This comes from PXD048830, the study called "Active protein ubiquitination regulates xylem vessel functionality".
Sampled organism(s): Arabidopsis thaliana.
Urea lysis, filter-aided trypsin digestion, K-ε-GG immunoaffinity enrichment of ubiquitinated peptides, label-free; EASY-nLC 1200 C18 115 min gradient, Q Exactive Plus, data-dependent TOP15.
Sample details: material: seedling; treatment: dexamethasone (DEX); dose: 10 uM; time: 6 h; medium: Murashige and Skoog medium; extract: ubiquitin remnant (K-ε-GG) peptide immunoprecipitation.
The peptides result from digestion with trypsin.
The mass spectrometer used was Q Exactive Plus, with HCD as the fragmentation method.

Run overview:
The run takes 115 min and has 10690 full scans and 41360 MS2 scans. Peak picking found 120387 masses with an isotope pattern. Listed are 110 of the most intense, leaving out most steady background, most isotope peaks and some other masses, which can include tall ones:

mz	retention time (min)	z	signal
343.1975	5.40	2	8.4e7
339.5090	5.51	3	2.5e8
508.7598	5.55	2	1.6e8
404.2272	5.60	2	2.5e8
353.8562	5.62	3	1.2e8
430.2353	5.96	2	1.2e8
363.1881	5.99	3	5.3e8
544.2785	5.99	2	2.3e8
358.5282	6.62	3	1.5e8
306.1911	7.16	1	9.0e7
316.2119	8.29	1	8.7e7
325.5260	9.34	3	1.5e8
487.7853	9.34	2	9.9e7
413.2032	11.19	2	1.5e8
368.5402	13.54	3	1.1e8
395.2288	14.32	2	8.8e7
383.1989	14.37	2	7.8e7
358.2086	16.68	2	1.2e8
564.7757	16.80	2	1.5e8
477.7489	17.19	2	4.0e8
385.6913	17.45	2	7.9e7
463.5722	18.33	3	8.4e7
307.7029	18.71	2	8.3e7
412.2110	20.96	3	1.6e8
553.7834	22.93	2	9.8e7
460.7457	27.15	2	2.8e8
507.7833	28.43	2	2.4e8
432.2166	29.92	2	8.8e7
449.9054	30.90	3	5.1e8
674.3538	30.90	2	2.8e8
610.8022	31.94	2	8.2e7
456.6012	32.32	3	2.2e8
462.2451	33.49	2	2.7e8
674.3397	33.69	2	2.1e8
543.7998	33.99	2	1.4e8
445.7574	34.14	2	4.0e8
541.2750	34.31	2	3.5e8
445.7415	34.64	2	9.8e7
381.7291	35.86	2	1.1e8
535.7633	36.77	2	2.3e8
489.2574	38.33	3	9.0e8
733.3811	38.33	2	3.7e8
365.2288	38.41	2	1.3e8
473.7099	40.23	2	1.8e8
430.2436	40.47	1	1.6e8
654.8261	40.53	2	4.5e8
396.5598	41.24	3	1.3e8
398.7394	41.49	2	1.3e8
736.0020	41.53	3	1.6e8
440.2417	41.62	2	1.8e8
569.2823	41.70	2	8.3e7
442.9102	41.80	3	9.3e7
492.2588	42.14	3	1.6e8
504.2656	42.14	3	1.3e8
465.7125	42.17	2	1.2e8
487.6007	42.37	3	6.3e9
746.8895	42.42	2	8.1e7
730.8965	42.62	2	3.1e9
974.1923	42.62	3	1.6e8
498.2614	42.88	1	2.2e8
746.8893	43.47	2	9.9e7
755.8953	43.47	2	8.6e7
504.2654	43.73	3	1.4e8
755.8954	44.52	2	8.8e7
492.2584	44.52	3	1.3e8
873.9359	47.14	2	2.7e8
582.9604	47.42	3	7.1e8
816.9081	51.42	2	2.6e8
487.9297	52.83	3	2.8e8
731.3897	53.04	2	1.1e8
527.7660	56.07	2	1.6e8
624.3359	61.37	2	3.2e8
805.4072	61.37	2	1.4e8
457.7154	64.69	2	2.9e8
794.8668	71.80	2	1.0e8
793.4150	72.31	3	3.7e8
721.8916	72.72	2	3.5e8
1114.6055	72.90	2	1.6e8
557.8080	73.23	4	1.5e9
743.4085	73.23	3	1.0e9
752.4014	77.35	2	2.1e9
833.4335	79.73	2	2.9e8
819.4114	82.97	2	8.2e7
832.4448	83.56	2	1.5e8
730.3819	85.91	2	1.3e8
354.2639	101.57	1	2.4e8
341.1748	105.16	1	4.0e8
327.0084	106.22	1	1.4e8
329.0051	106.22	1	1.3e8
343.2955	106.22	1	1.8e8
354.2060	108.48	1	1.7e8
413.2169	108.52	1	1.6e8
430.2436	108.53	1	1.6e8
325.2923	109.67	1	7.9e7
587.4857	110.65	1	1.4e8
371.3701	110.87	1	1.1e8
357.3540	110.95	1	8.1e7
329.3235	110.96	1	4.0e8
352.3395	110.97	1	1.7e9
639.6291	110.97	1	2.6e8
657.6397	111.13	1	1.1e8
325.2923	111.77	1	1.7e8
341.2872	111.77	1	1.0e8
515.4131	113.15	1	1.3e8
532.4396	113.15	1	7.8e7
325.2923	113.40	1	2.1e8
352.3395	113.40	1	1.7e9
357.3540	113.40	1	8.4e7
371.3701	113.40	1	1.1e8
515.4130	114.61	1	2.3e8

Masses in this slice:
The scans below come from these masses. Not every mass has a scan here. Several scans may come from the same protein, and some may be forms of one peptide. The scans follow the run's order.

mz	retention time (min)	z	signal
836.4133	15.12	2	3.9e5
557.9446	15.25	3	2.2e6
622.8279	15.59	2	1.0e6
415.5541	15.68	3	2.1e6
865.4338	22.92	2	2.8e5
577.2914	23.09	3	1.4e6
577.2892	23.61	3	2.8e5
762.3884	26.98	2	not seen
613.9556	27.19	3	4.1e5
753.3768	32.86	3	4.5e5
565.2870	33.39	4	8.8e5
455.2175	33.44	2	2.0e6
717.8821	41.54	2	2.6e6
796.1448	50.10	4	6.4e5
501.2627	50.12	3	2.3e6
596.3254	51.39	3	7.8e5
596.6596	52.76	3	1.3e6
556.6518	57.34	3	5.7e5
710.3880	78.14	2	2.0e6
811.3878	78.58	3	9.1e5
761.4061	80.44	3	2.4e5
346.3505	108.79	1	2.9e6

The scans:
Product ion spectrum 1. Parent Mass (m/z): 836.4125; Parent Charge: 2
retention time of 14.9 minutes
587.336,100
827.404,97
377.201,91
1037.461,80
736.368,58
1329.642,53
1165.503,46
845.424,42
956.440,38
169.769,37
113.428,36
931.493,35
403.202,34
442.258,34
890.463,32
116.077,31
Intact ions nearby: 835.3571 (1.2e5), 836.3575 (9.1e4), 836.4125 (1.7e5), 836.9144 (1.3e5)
Assignment: EAAANK(gg)QEEPITEK - 0.90
Ions assigned:
mz,ion
587.336,y5
827.404,b7
377.201,y3
736.368,y12++
1329.642,y10
1165.503,b10-NH3
845.424,y7
956.440,b8

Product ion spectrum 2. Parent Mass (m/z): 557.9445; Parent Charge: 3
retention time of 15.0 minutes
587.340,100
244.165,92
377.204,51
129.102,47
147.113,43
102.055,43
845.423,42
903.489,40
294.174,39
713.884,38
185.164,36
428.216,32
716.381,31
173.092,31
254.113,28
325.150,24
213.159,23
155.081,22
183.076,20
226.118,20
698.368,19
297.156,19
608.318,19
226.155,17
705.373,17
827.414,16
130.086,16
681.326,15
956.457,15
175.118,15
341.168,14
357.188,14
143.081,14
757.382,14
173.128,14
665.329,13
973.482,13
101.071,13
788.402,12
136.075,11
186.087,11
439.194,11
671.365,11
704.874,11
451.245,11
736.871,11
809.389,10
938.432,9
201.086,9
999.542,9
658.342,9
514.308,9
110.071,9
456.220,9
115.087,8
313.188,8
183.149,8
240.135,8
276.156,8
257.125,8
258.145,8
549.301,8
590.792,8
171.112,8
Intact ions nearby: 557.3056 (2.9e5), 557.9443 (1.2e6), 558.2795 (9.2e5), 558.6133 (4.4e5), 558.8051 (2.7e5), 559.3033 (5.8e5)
The same neutral mass as scan 1, in a different charge state and at about the same time. The peaks in common include scan 1's b7, b8, y3, y5 and y7.
Assignment: EAAANK(gg)QEEPITEK - 0.99
Ions assigned:
mz,ion
587.340,y5
377.204,y3
129.102,y1-H2O
147.113,y1
102.055,a1
845.423,y7
294.174,y5++
716.381,y6
173.092,a2
254.113,b3-H2O
325.150,b4-H2O
183.076,b2-H2O
698.368,y6-H2O
608.318,y9++
827.414,b7
130.086,y1-NH3
681.326,b6-H2O
956.457,b8
341.168,b6-H2O++
357.188,int NK(gg)
143.081,int AA
665.329,y10++
973.482,y8
101.071,Q immonium
186.087,int AN
439.194,b5-H2O
809.389,b7-H2O
938.432,b8-H2O
201.086,b2
115.087,int AA-CO
276.156,y2
257.125,int AAN
258.145,y2-H2O

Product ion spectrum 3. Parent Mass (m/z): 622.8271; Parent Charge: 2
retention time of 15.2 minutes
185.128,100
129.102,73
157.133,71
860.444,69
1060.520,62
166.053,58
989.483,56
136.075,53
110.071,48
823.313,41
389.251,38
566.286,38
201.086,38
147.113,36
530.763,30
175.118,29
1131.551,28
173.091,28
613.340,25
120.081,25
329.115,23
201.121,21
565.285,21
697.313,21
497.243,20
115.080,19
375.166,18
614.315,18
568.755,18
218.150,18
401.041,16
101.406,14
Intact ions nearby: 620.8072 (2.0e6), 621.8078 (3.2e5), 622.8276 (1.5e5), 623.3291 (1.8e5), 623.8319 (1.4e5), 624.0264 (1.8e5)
Assignment: LAAEDENIK(gg)K - 0.98
Ions assigned:
mz,ion
185.128,b2
129.102,y1-H2O
157.133,a2
860.444,y6
1060.520,y8
989.483,y7
389.251,y2
566.286,y9++
201.086,int AE
147.113,y1
530.763,y8++
1131.551,y9
173.091,int AE-CO
614.315,parent-NH3++

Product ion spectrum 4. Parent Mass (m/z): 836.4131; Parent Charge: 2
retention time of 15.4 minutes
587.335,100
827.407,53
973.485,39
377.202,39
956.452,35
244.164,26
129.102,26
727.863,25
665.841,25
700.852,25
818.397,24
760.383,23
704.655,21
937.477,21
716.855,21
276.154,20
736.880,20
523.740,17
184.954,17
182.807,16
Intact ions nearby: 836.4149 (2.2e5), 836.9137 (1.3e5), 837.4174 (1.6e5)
Same neutral mass as scan 2, in a different charge state and at about the same time. Shared peaks include that scan's b7, b8, y2, y3, y5 and y8.
Assignment: EAAANK(gg)QEEPITEK - 0.99
Ions assigned:
mz,ion
587.335,y5
827.407,b7
973.485,y8
377.202,y3
956.452,b8
129.102,y1-H2O
727.863,y12-NH3++
700.852,y11++
276.154,y2

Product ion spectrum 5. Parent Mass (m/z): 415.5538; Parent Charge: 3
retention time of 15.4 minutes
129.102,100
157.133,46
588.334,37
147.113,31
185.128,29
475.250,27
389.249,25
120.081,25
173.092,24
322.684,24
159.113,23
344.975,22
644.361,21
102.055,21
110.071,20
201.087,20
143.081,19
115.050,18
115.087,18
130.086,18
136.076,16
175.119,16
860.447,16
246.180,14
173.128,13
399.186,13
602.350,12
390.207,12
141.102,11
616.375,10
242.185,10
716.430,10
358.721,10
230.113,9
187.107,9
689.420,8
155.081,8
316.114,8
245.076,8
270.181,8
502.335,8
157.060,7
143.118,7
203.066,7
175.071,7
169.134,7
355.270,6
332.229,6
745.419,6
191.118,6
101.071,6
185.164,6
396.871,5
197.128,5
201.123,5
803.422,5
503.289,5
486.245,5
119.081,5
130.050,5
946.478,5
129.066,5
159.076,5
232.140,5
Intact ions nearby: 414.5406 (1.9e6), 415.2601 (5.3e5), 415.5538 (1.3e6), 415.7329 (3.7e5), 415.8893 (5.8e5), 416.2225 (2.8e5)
Same neutral mass as scan 3, in a different charge state and at about the same time. Recurring here: that scan's b2, y1, y2 and y6.
Assignment: LAAEDENIK(gg)K - 0.99
Ions assigned:
mz,ion
129.102,y1-H2O
157.133,a2
147.113,y1
185.128,b2
389.249,y2
102.055,E immonium
130.086,y1-NH3
860.447,y6
616.375,y4
316.114,int AED
502.335,y3
745.419,y5
486.245,y7-H2O++

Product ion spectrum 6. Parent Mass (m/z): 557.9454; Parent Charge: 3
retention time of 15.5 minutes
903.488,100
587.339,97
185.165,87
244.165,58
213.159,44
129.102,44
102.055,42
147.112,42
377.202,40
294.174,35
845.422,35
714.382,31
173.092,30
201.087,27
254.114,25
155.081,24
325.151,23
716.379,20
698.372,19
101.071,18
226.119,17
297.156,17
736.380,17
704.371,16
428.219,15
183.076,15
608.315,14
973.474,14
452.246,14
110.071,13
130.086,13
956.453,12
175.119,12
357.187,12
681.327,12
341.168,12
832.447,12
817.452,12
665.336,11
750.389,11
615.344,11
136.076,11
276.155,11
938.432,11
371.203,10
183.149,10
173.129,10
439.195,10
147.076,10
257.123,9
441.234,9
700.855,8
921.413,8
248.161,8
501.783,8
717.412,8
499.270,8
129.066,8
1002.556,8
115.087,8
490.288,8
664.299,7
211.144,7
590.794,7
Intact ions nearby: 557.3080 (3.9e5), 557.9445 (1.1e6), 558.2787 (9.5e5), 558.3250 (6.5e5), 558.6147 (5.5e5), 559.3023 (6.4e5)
The same precursor as scan 2. Shared peaks include that scan's y3, y5, y5++, y6, y7, y8, y9++ and y10++.
Assignment: EAAANK(gg)QEEPITEK - 0.99
Ions assigned:
mz,ion
587.339,y5
129.102,y1-H2O
102.055,a1
147.112,y1
377.202,y3
294.174,y5++
845.422,y7
173.092,a2
201.087,b2
254.114,b3-H2O
325.151,b4-H2O
716.379,y6
698.372,y6-H2O
101.071,Q immonium
736.380,y12++
183.076,b2-H2O
608.315,y9++
973.474,y8
130.086,y1-NH3
956.453,b8
357.187,int NK(gg)
681.327,b6-H2O
341.168,b6-H2O++
665.336,y10++
276.155,y2
938.432,b8-H2O
371.203,int K(gg)Q
183.149,int PI-CO
439.195,b5-H2O
257.123,int AAN
441.234,int EPIT
700.855,y11++
490.288,y4
211.144,int PI

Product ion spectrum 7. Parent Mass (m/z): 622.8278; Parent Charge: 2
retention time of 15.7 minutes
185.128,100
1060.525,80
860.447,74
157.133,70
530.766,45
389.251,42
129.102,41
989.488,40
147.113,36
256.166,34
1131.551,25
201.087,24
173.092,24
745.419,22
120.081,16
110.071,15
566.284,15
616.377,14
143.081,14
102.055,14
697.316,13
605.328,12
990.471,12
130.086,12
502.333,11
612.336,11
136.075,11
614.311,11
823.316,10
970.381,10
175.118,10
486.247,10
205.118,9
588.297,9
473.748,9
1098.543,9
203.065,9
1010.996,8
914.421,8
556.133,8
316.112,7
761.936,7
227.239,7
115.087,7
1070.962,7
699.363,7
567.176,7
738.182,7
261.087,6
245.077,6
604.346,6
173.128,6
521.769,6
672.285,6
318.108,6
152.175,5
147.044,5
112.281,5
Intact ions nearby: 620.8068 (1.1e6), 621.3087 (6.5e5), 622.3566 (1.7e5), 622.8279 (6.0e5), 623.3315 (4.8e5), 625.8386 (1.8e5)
The same precursor as scan 3. Recurring here: that scan's b2, y1, y2, y6, y7, y8, y8++ and y9++.
Assignment: LAAEDENIK(gg)K - 0.99
Ions assigned:
mz,ion
185.128,b2
1060.525,y8
860.447,y6
157.133,a2
530.766,y8++
389.251,y2
129.102,y1-H2O
989.488,y7
147.113,y1
256.166,b3
201.087,int AE
173.092,int AE-CO
745.419,y5
566.284,y9++
616.377,y4
143.081,int AA
102.055,E immonium
130.086,y1-NH3
502.333,y3
614.311,parent-NH3++
486.247,y7-H2O++
1098.543,b9
316.112,int AED
115.087,int AA-CO
245.077,int ED

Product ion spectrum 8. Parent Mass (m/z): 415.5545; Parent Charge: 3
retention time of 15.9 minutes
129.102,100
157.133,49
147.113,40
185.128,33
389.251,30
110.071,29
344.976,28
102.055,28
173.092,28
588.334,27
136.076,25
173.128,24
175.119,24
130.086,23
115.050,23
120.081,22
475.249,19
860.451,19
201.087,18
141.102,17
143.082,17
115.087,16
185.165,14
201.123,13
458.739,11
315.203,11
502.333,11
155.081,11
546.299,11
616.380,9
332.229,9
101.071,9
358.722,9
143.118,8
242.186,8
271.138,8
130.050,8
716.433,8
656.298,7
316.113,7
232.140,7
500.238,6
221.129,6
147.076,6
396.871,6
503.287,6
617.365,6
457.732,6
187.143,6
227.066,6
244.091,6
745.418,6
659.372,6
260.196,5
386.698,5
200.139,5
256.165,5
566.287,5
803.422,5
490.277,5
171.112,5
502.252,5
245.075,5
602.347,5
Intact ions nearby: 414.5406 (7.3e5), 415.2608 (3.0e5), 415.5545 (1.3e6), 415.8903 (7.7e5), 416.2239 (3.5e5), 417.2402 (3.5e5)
Same neutral mass as scan 7, in a different charge state and at about the same time. The peaks in common include that scan's b3, y1, y2, y3, y4, y5, y6 and y9++.
Assignment: LAAEDENIK(gg)K - 0.99
Ions assigned:
mz,ion
129.102,y1-H2O
157.133,a2
147.113,y1
185.128,b2
389.251,y2
102.055,E immonium
130.086,y1-NH3
860.451,y6
502.333,y3
616.380,y4
316.113,int AED
500.238,b5
745.418,y5
256.165,b3
566.287,y9++

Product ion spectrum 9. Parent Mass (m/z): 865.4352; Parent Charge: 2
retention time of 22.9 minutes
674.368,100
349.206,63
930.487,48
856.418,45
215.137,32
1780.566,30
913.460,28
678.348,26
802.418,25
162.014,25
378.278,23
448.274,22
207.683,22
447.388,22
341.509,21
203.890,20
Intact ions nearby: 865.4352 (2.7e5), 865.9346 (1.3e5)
Assignment: EIDEAK(gg)QQPEVTTK - 0.90
Ions assigned:
mz,ion
674.368,y6
349.206,y3
930.487,y8
856.418,parent-H2O++
215.137,a2
913.460,y8-NH3
802.418,y7
448.274,y4

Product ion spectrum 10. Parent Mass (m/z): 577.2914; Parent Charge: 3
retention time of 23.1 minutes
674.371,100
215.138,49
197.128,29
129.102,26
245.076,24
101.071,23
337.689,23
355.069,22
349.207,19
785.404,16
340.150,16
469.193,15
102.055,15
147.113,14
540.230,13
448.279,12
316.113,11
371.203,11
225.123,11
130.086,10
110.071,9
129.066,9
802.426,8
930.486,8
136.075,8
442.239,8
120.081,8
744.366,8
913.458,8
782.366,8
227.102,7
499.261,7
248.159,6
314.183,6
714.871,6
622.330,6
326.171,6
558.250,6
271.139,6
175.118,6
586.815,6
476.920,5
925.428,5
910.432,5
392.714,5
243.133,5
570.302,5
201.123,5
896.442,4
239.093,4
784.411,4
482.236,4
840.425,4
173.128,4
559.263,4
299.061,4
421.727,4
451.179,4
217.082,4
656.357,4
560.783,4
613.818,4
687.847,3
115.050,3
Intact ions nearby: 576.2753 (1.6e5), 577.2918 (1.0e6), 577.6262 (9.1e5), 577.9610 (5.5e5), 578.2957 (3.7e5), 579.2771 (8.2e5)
The same neutral mass as scan 9, in a different charge state and at about the same time. Recurring here: that scan's y3, y4, y6, y7 and y8.
Assignment: EIDEAK(gg)QQPEVTTK - 0.99
Ions assigned:
mz,ion
674.371,y6
215.138,a2
129.102,y1-H2O
245.076,int DE
101.071,Q immonium
337.689,y6++
349.207,y3
785.404,y7-NH3
340.150,b3-H2O
469.193,b4-H2O
102.055,a1
147.113,y1
540.230,b5-H2O
448.279,y4
316.113,int DEA
371.203,int K(gg)Q
225.123,b2-H2O
130.086,y1-NH3
802.426,y7
930.486,y8
442.239,int AK(gg)Q
744.366,y12++
913.458,y8-NH3
782.366,b6-H2O
227.102,int PE
499.261,int K(gg)QQ
248.159,y2
314.183,int AK(gg)
622.330,y10++
326.171,int PEV
558.250,int DEAK(gg)
586.815,y9++
910.432,b7-H2O
392.714,y7-H2O++
243.133,b2
570.302,int AK(gg)QQ
201.123,int VT
784.411,y7-H2O
173.128,int VT-CO
217.082,int DE-CO
656.357,y6-H2O
613.818,y10-NH3++

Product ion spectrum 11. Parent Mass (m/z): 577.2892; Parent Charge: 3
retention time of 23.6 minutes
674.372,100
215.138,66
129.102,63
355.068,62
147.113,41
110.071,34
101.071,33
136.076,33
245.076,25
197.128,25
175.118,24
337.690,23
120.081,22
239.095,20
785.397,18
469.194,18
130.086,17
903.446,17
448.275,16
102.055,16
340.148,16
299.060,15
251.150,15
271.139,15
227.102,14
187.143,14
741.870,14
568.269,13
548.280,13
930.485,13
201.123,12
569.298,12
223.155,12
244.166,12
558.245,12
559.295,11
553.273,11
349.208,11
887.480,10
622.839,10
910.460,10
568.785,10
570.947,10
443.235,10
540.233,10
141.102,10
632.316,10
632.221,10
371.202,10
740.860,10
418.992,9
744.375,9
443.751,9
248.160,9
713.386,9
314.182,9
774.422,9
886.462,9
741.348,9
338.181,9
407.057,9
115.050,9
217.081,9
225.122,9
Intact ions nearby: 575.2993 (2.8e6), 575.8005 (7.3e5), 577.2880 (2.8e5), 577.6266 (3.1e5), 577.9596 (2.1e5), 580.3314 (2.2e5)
Same precursor as scan 10. Shared peaks include scan 10's y1, y2, y3, y4, y6, y6++, y8 and y12++.
Assignment: EIDEAK(gg)QQPEVTTK - 0.99
Ions assigned:
mz,ion
674.372,y6
215.138,a2
129.102,y1-H2O
147.113,y1
101.071,Q immonium
337.690,y6++
785.397,y7-NH3
469.194,b4-H2O
130.086,y1-NH3
448.275,y4
102.055,a1
340.148,b3-H2O
568.269,b9-H2O++
930.485,y8
558.245,b5
349.208,y3
540.233,b5-H2O
744.375,y12++
248.160,y2
225.122,b2-H2O

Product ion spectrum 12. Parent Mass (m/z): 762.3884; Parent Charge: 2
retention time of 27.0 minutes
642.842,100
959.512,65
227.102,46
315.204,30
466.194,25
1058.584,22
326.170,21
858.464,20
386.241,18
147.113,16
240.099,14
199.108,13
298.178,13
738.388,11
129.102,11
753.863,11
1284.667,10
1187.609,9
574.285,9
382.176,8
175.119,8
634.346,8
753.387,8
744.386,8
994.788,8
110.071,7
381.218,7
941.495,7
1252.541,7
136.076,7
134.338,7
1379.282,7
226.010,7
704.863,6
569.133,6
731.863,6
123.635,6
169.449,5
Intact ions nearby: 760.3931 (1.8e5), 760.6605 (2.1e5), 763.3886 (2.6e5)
Assignment: (pyro)-QQPEVTTK(gg)EAPAK - 0.99
Ions assigned:
mz,ion
642.842,y11++
959.512,y8
227.102,int PE
315.204,y3
466.194,b4
1058.584,y9
326.170,int PEV
858.464,y7
386.241,y4
147.113,y1
240.099,b2
199.108,int PE-CO
298.178,y3-NH3
129.102,y1-H2O
753.863,parent-NH3++
1284.667,y11
1187.609,y10
574.285,int TTK(gg)E
753.387,parent-H2O++
941.495,y8-H2O

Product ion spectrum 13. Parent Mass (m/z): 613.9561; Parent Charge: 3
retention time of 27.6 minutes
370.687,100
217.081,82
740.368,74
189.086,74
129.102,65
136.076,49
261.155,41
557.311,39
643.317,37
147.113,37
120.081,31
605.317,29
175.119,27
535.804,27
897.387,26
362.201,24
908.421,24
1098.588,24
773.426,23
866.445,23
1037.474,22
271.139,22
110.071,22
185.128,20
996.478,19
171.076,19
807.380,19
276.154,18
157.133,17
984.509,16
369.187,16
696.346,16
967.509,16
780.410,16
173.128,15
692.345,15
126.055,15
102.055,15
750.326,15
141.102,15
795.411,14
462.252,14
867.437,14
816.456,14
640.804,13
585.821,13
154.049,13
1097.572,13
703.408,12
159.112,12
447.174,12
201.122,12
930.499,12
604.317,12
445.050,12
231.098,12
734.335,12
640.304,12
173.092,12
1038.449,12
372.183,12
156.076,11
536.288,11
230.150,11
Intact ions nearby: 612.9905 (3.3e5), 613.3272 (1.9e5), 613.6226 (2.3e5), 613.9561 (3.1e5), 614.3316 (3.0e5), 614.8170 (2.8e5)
Assignment: SEETLK(gg)ETDTESVEK as its M+1 isotope - 0.99
Ions assigned:
mz,ion
217.081,b2
189.086,a2
129.102,y1-H2O
147.113,y1
908.421,y8
1037.474,y9
807.380,y7
276.154,y2
692.345,y6
102.055,E immonium
462.252,y4
640.804,y10++ M+1
447.174,b4
640.304,y10++

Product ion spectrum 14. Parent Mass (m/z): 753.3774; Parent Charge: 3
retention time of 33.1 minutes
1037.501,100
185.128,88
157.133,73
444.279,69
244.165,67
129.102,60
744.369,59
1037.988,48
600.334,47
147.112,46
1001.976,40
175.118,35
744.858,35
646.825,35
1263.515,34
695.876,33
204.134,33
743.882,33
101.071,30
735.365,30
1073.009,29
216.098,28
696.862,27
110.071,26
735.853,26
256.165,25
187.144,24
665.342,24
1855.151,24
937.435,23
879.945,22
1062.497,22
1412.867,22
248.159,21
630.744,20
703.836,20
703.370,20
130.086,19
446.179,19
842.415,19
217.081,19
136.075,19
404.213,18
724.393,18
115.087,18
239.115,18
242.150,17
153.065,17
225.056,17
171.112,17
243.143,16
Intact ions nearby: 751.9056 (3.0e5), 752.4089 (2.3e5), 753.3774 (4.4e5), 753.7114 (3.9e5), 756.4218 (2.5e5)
Relative to scan 8, this peptide measures about 1013.47 Da heavier. Recurring here: that scan's b2, b3 and y1. Shifted by that mass, divided by the ion's charge: that scan's y9++ to 1073.009 (y19++ here).
Assignment: LAAEDENIK(gg)KDTDTPVAEGK - 0.55; or LAAEDENIKK(gg)DTDTPVAEGK - 0.35
These differ only in where the modification sits.
Ions assigned under the best match:
mz,ion
1037.501,y18++
185.128,b2
157.133,a2
129.102,y1-H2O
600.334,y6
147.112,y1
1001.976,y17++
204.134,y2
1073.009,y19++
256.165,b3
879.945,y15++
130.086,y1-NH3
404.213,y4

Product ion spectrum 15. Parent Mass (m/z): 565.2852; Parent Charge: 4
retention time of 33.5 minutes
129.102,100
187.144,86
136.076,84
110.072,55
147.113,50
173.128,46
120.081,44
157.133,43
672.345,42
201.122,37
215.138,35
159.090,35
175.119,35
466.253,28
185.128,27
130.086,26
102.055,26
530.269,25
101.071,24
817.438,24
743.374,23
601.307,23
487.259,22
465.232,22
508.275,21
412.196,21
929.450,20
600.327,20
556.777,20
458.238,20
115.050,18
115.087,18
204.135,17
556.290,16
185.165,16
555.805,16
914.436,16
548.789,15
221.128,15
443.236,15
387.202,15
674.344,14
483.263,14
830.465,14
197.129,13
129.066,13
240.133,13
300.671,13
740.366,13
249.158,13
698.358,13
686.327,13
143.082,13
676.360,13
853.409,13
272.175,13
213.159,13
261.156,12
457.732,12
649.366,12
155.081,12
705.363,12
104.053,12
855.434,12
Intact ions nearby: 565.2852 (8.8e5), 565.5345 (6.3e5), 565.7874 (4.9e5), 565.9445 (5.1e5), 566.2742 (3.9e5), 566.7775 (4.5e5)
Assignment: LAAEDENIKK(gg)DTDTPVAEGK - 0.30; or LAAEDENIK(gg)KDTDTPVAEGK - 0.25
These differ only in where the modification sits.
Ions assigned under the best match:
mz,ion
129.102,y1-H2O
147.113,y1
157.133,a2
185.128,b2
130.086,y1-NH3
102.055,E immonium
204.135,y2
300.671,y6++

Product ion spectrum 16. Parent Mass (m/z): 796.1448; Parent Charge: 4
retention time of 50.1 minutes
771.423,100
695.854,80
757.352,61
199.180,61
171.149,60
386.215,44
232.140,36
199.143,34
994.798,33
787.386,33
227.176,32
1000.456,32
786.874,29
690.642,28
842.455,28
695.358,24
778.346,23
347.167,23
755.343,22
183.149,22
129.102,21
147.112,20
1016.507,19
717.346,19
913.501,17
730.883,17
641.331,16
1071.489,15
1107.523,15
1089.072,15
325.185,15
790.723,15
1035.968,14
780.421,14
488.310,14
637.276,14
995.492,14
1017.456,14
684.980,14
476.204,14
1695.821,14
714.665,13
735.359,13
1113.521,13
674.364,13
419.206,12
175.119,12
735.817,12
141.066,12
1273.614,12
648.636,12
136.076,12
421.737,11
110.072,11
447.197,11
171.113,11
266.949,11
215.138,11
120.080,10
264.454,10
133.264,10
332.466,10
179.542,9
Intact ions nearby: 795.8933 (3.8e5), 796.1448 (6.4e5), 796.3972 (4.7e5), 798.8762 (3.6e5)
Assignment: VVPINQDSDTKPK(gg)EETEGDAAAPADVIEK as its M+1 isotope - 0.50; or VVPINQDSDTK(gg)PKEETEGDAAAPADVIEK as its M+1 isotope - 0.35
These differ only in where the modification sits.
Ions assigned under the best match:
mz,ion
771.423,y7
171.149,a2
386.215,y7++
199.143,b2
994.798,y27+++
842.455,y8
129.102,y1-H2O
147.112,y1
913.501,y9
325.185,int PIN
488.310,y4
674.364,y6
421.737,y8++

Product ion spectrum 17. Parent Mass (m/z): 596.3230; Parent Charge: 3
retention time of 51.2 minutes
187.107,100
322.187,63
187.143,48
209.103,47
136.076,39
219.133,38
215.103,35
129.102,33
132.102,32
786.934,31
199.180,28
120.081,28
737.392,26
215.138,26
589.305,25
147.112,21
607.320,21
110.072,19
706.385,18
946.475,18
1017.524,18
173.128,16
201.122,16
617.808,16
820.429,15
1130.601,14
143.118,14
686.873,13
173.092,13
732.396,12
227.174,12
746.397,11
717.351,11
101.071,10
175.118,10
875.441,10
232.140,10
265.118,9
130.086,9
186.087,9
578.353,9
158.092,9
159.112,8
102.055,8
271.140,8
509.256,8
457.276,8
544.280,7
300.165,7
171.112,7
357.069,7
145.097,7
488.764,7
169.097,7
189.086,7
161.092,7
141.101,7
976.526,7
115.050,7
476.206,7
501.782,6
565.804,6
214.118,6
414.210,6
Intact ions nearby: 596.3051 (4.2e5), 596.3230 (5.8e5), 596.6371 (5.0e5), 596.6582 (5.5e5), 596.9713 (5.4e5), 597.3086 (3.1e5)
Assignment: DVVTK(gg)LAAEDENIKK - 0.99
Ions assigned:
mz,ion
187.107,a2
215.103,b2
129.102,y1-H2O
786.934,y13++
737.392,y12++
147.112,y1
946.475,y8
1017.524,y9
1130.601,y10
686.873,y11++
746.397,y6
875.441,y7
130.086,y1-NH3
102.055,E immonium
509.256,y9++
457.276,int TK(gg)L
565.804,y10++

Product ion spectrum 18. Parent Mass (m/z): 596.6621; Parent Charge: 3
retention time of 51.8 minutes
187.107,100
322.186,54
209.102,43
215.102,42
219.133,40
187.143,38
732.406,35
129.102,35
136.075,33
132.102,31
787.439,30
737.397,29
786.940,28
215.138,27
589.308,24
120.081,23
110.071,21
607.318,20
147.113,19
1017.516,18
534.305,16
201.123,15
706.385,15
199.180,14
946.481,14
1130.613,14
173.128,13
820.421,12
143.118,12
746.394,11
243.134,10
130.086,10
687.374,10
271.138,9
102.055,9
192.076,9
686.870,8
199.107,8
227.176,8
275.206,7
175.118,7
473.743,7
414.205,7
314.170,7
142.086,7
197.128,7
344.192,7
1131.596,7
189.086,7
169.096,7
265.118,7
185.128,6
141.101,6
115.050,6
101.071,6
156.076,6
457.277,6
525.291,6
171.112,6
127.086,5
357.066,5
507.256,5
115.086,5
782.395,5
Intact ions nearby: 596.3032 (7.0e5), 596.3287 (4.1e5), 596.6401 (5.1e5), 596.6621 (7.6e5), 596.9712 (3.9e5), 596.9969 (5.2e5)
Assignment: DVVTK(gg)LAAEDENIKK as its M+1 isotope - 0.90
Ions assigned:
mz,ion
187.107,a2
215.102,b2
129.102,y1-H2O
787.439,y13++ M+1
737.397,y12++
786.940,y13++
147.113,y1
1017.516,y9
946.481,y8
1130.613,y10
746.394,y6
130.086,y1-NH3
687.374,y11++ M+1
102.055,E immonium
686.870,y11++
275.206,y2
473.743,y8++
314.170,b3
457.277,int TK(gg)L

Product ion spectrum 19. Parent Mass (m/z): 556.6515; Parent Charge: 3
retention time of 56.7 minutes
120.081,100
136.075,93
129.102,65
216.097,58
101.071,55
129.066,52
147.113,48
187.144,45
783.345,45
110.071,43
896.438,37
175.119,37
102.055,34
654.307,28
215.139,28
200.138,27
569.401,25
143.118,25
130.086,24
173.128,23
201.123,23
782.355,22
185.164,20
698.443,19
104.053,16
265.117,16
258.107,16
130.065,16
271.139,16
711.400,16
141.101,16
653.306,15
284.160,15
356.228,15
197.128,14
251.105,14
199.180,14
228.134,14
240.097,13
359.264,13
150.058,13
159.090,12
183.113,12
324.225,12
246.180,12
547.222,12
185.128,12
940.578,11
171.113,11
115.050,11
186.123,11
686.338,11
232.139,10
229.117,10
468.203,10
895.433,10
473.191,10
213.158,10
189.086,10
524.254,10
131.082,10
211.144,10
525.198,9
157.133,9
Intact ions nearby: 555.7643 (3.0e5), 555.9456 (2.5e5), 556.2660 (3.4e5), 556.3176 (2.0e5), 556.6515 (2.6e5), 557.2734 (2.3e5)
Assignment: GAEQVELK(gg)EPILVK as its M+1 isotope - 0.99
Ions assigned:
mz,ion
129.102,y1-H2O
101.071,a2
129.066,b2
147.113,y1
102.055,E immonium
569.401,y5
130.086,y1-NH3
698.443,y6
258.107,b3
240.097,b3-H2O
359.264,y3
324.225,int PIL
246.180,y2
940.578,y7
468.203,b5-NH3

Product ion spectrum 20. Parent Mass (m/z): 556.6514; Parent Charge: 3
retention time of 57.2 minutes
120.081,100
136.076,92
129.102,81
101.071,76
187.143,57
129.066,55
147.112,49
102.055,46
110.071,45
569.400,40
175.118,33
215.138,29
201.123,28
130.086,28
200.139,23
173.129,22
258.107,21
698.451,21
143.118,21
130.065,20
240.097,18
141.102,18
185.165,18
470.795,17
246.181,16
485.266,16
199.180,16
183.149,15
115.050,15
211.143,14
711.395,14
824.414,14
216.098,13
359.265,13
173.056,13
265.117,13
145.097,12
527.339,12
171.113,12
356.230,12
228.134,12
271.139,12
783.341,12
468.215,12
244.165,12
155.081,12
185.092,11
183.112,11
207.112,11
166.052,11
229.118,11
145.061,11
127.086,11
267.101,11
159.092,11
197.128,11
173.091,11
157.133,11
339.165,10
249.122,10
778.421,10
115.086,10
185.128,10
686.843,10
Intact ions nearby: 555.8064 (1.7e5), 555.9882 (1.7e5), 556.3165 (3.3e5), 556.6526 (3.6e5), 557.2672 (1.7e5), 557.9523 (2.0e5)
Assignment: GAEQVELK(gg)EPILVK as its M+1 isotope - 0.99
Ions assigned:
mz,ion
129.102,y1-H2O
101.071,a2
129.066,b2
147.112,y1
102.055,E immonium
569.400,y5
130.086,y1-NH3
258.107,b3
698.451,y6
240.097,b3-H2O
470.795,y7++
246.181,y2
711.395,b12++
359.265,y3
527.339,y8++
468.215,b5-NH3

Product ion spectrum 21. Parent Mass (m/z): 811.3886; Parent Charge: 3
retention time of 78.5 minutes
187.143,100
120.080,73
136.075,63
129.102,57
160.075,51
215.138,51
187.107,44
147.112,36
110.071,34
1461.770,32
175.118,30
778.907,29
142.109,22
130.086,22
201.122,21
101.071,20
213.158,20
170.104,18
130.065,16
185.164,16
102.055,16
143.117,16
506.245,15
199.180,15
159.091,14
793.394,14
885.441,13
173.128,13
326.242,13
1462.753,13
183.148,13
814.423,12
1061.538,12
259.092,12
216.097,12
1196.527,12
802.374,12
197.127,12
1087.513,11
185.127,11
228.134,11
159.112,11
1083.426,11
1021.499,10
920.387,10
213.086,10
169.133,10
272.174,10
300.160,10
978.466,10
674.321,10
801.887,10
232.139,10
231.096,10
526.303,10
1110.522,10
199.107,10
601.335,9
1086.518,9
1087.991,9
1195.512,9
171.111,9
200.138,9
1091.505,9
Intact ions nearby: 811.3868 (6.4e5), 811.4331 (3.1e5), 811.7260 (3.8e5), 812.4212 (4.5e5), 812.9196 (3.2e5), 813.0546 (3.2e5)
Assignment: EETEGDAAAPADVIEK(gg)AITEEK as its M+2 isotope - 0.50; or EETEGDAAAPADVIEKAITEEK(gg) as its M+2 isotope - 0.15
These differ only in where the modification sits.
Ions assigned under the best match:
mz,ion
129.102,y1-H2O
147.112,y1
778.907,y13++
130.086,y1-NH3
130.065,y2-NH3++
102.055,a1
506.245,y4
814.423,y14++
1061.538,y8
259.092,b2
231.096,a2
1086.518,y20++

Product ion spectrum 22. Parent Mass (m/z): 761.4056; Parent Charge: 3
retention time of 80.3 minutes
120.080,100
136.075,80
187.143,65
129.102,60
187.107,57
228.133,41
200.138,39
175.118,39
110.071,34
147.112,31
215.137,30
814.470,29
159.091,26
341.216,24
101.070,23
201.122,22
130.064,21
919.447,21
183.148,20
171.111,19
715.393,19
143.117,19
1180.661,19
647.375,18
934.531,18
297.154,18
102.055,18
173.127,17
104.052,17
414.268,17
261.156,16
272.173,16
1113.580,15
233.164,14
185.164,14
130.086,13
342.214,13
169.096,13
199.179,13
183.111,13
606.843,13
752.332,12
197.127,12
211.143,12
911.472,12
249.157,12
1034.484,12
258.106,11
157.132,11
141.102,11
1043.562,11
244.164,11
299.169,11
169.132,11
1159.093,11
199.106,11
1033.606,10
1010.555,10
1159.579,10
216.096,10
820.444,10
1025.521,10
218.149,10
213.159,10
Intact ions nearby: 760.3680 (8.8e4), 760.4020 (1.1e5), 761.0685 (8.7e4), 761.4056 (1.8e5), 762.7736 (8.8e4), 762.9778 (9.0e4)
Assignment: QEEPITEK(gg)VAEVVETAPVAK as its M+1 isotope - 0.80
Ions assigned:
mz,ion
129.102,y1-H2O
200.138,y2-H2O
147.112,y1
814.470,y8
101.070,a1
201.122,y2-NH3
715.393,y7
102.055,E immonium
414.268,y4
130.086,y1-NH3
606.843,y12++
258.106,b2
218.149,y2

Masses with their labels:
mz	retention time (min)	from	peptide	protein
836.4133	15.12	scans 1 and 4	EAAANK(gg)QEEPITEK	Neurofilament protein-like protein (F4J9K9)
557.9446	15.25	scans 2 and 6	EAAANK(gg)QEEPITEK	Neurofilament protein-like protein (F4J9K9)
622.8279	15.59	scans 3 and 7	LAAEDENIK(gg)K	Neurofilament protein-like protein (F4J9K9)
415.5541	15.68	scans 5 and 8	LAAEDENIK(gg)K	Neurofilament protein-like protein (F4J9K9)
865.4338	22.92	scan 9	EIDEAK(gg)QQPEVTTK	Neurofilament protein-like protein (F4J9K9)
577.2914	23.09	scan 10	EIDEAK(gg)QQPEVTTK	Neurofilament protein-like protein (F4J9K9)
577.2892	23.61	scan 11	EIDEAK(gg)QQPEVTTK	Neurofilament protein-like protein (F4J9K9)
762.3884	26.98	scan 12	(pyro)-QQPEVTTK(gg)EAPAK	Neurofilament protein-like protein (F4J9K9)
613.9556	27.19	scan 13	SEETLK(gg)ETDTESVEK as its M+1 isotope	Neurofilament protein-like protein (F4J9K9)
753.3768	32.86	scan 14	LAAEDENIK(gg)KDTDTPVAEGK (site uncertain)	Neurofilament protein-like protein (F4J9K9)
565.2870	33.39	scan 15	LAAEDENIKK(gg)DTDTPVAEGK (only a guess)	Neurofilament protein-like protein (F4J9K9), if the peptide is right
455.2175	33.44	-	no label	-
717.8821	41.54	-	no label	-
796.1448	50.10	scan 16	VVPINQDSDTKPK(gg)EETEGDAAAPADVIEK as its M+1 isotope (site uncertain)	Neurofilament protein-like protein (F4J9K9)
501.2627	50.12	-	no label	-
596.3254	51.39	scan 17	DVVTK(gg)LAAEDENIKK	Neurofilament protein-like protein (F4J9K9)
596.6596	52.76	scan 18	DVVTK(gg)LAAEDENIKK as its M+1 isotope	Neurofilament protein-like protein (F4J9K9)
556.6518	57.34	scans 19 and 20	GAEQVELK(gg)EPILVK as its M+1 isotope	Neurofilament protein-like protein (F4J9K9)
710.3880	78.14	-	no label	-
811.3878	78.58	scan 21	EETEGDAAAPADVIEK(gg)AITEEK as its M+2 isotope (only a guess)	Neurofilament protein-like protein (F4J9K9), if the peptide is right
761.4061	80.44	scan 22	QEEPITEK(gg)VAEVVETAPVAK as its M+1 isotope (uncertain)	Neurofilament protein-like protein (F4J9K9), if the peptide is right
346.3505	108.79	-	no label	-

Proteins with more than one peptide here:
- Scans 1, 2, 3, 4, 5, 6, 7, 8, 9, 10, 11, 12, 13, 14, 16, 17, 18, 19 and 20: 9 peptides of Neurofilament protein-like protein (At3g05900, F4J9K9). These scans cover residues 99-112, 377-405, 546-599 and 612-630 of its 673 residues. Scans 15, 21 and 22 may belong here too.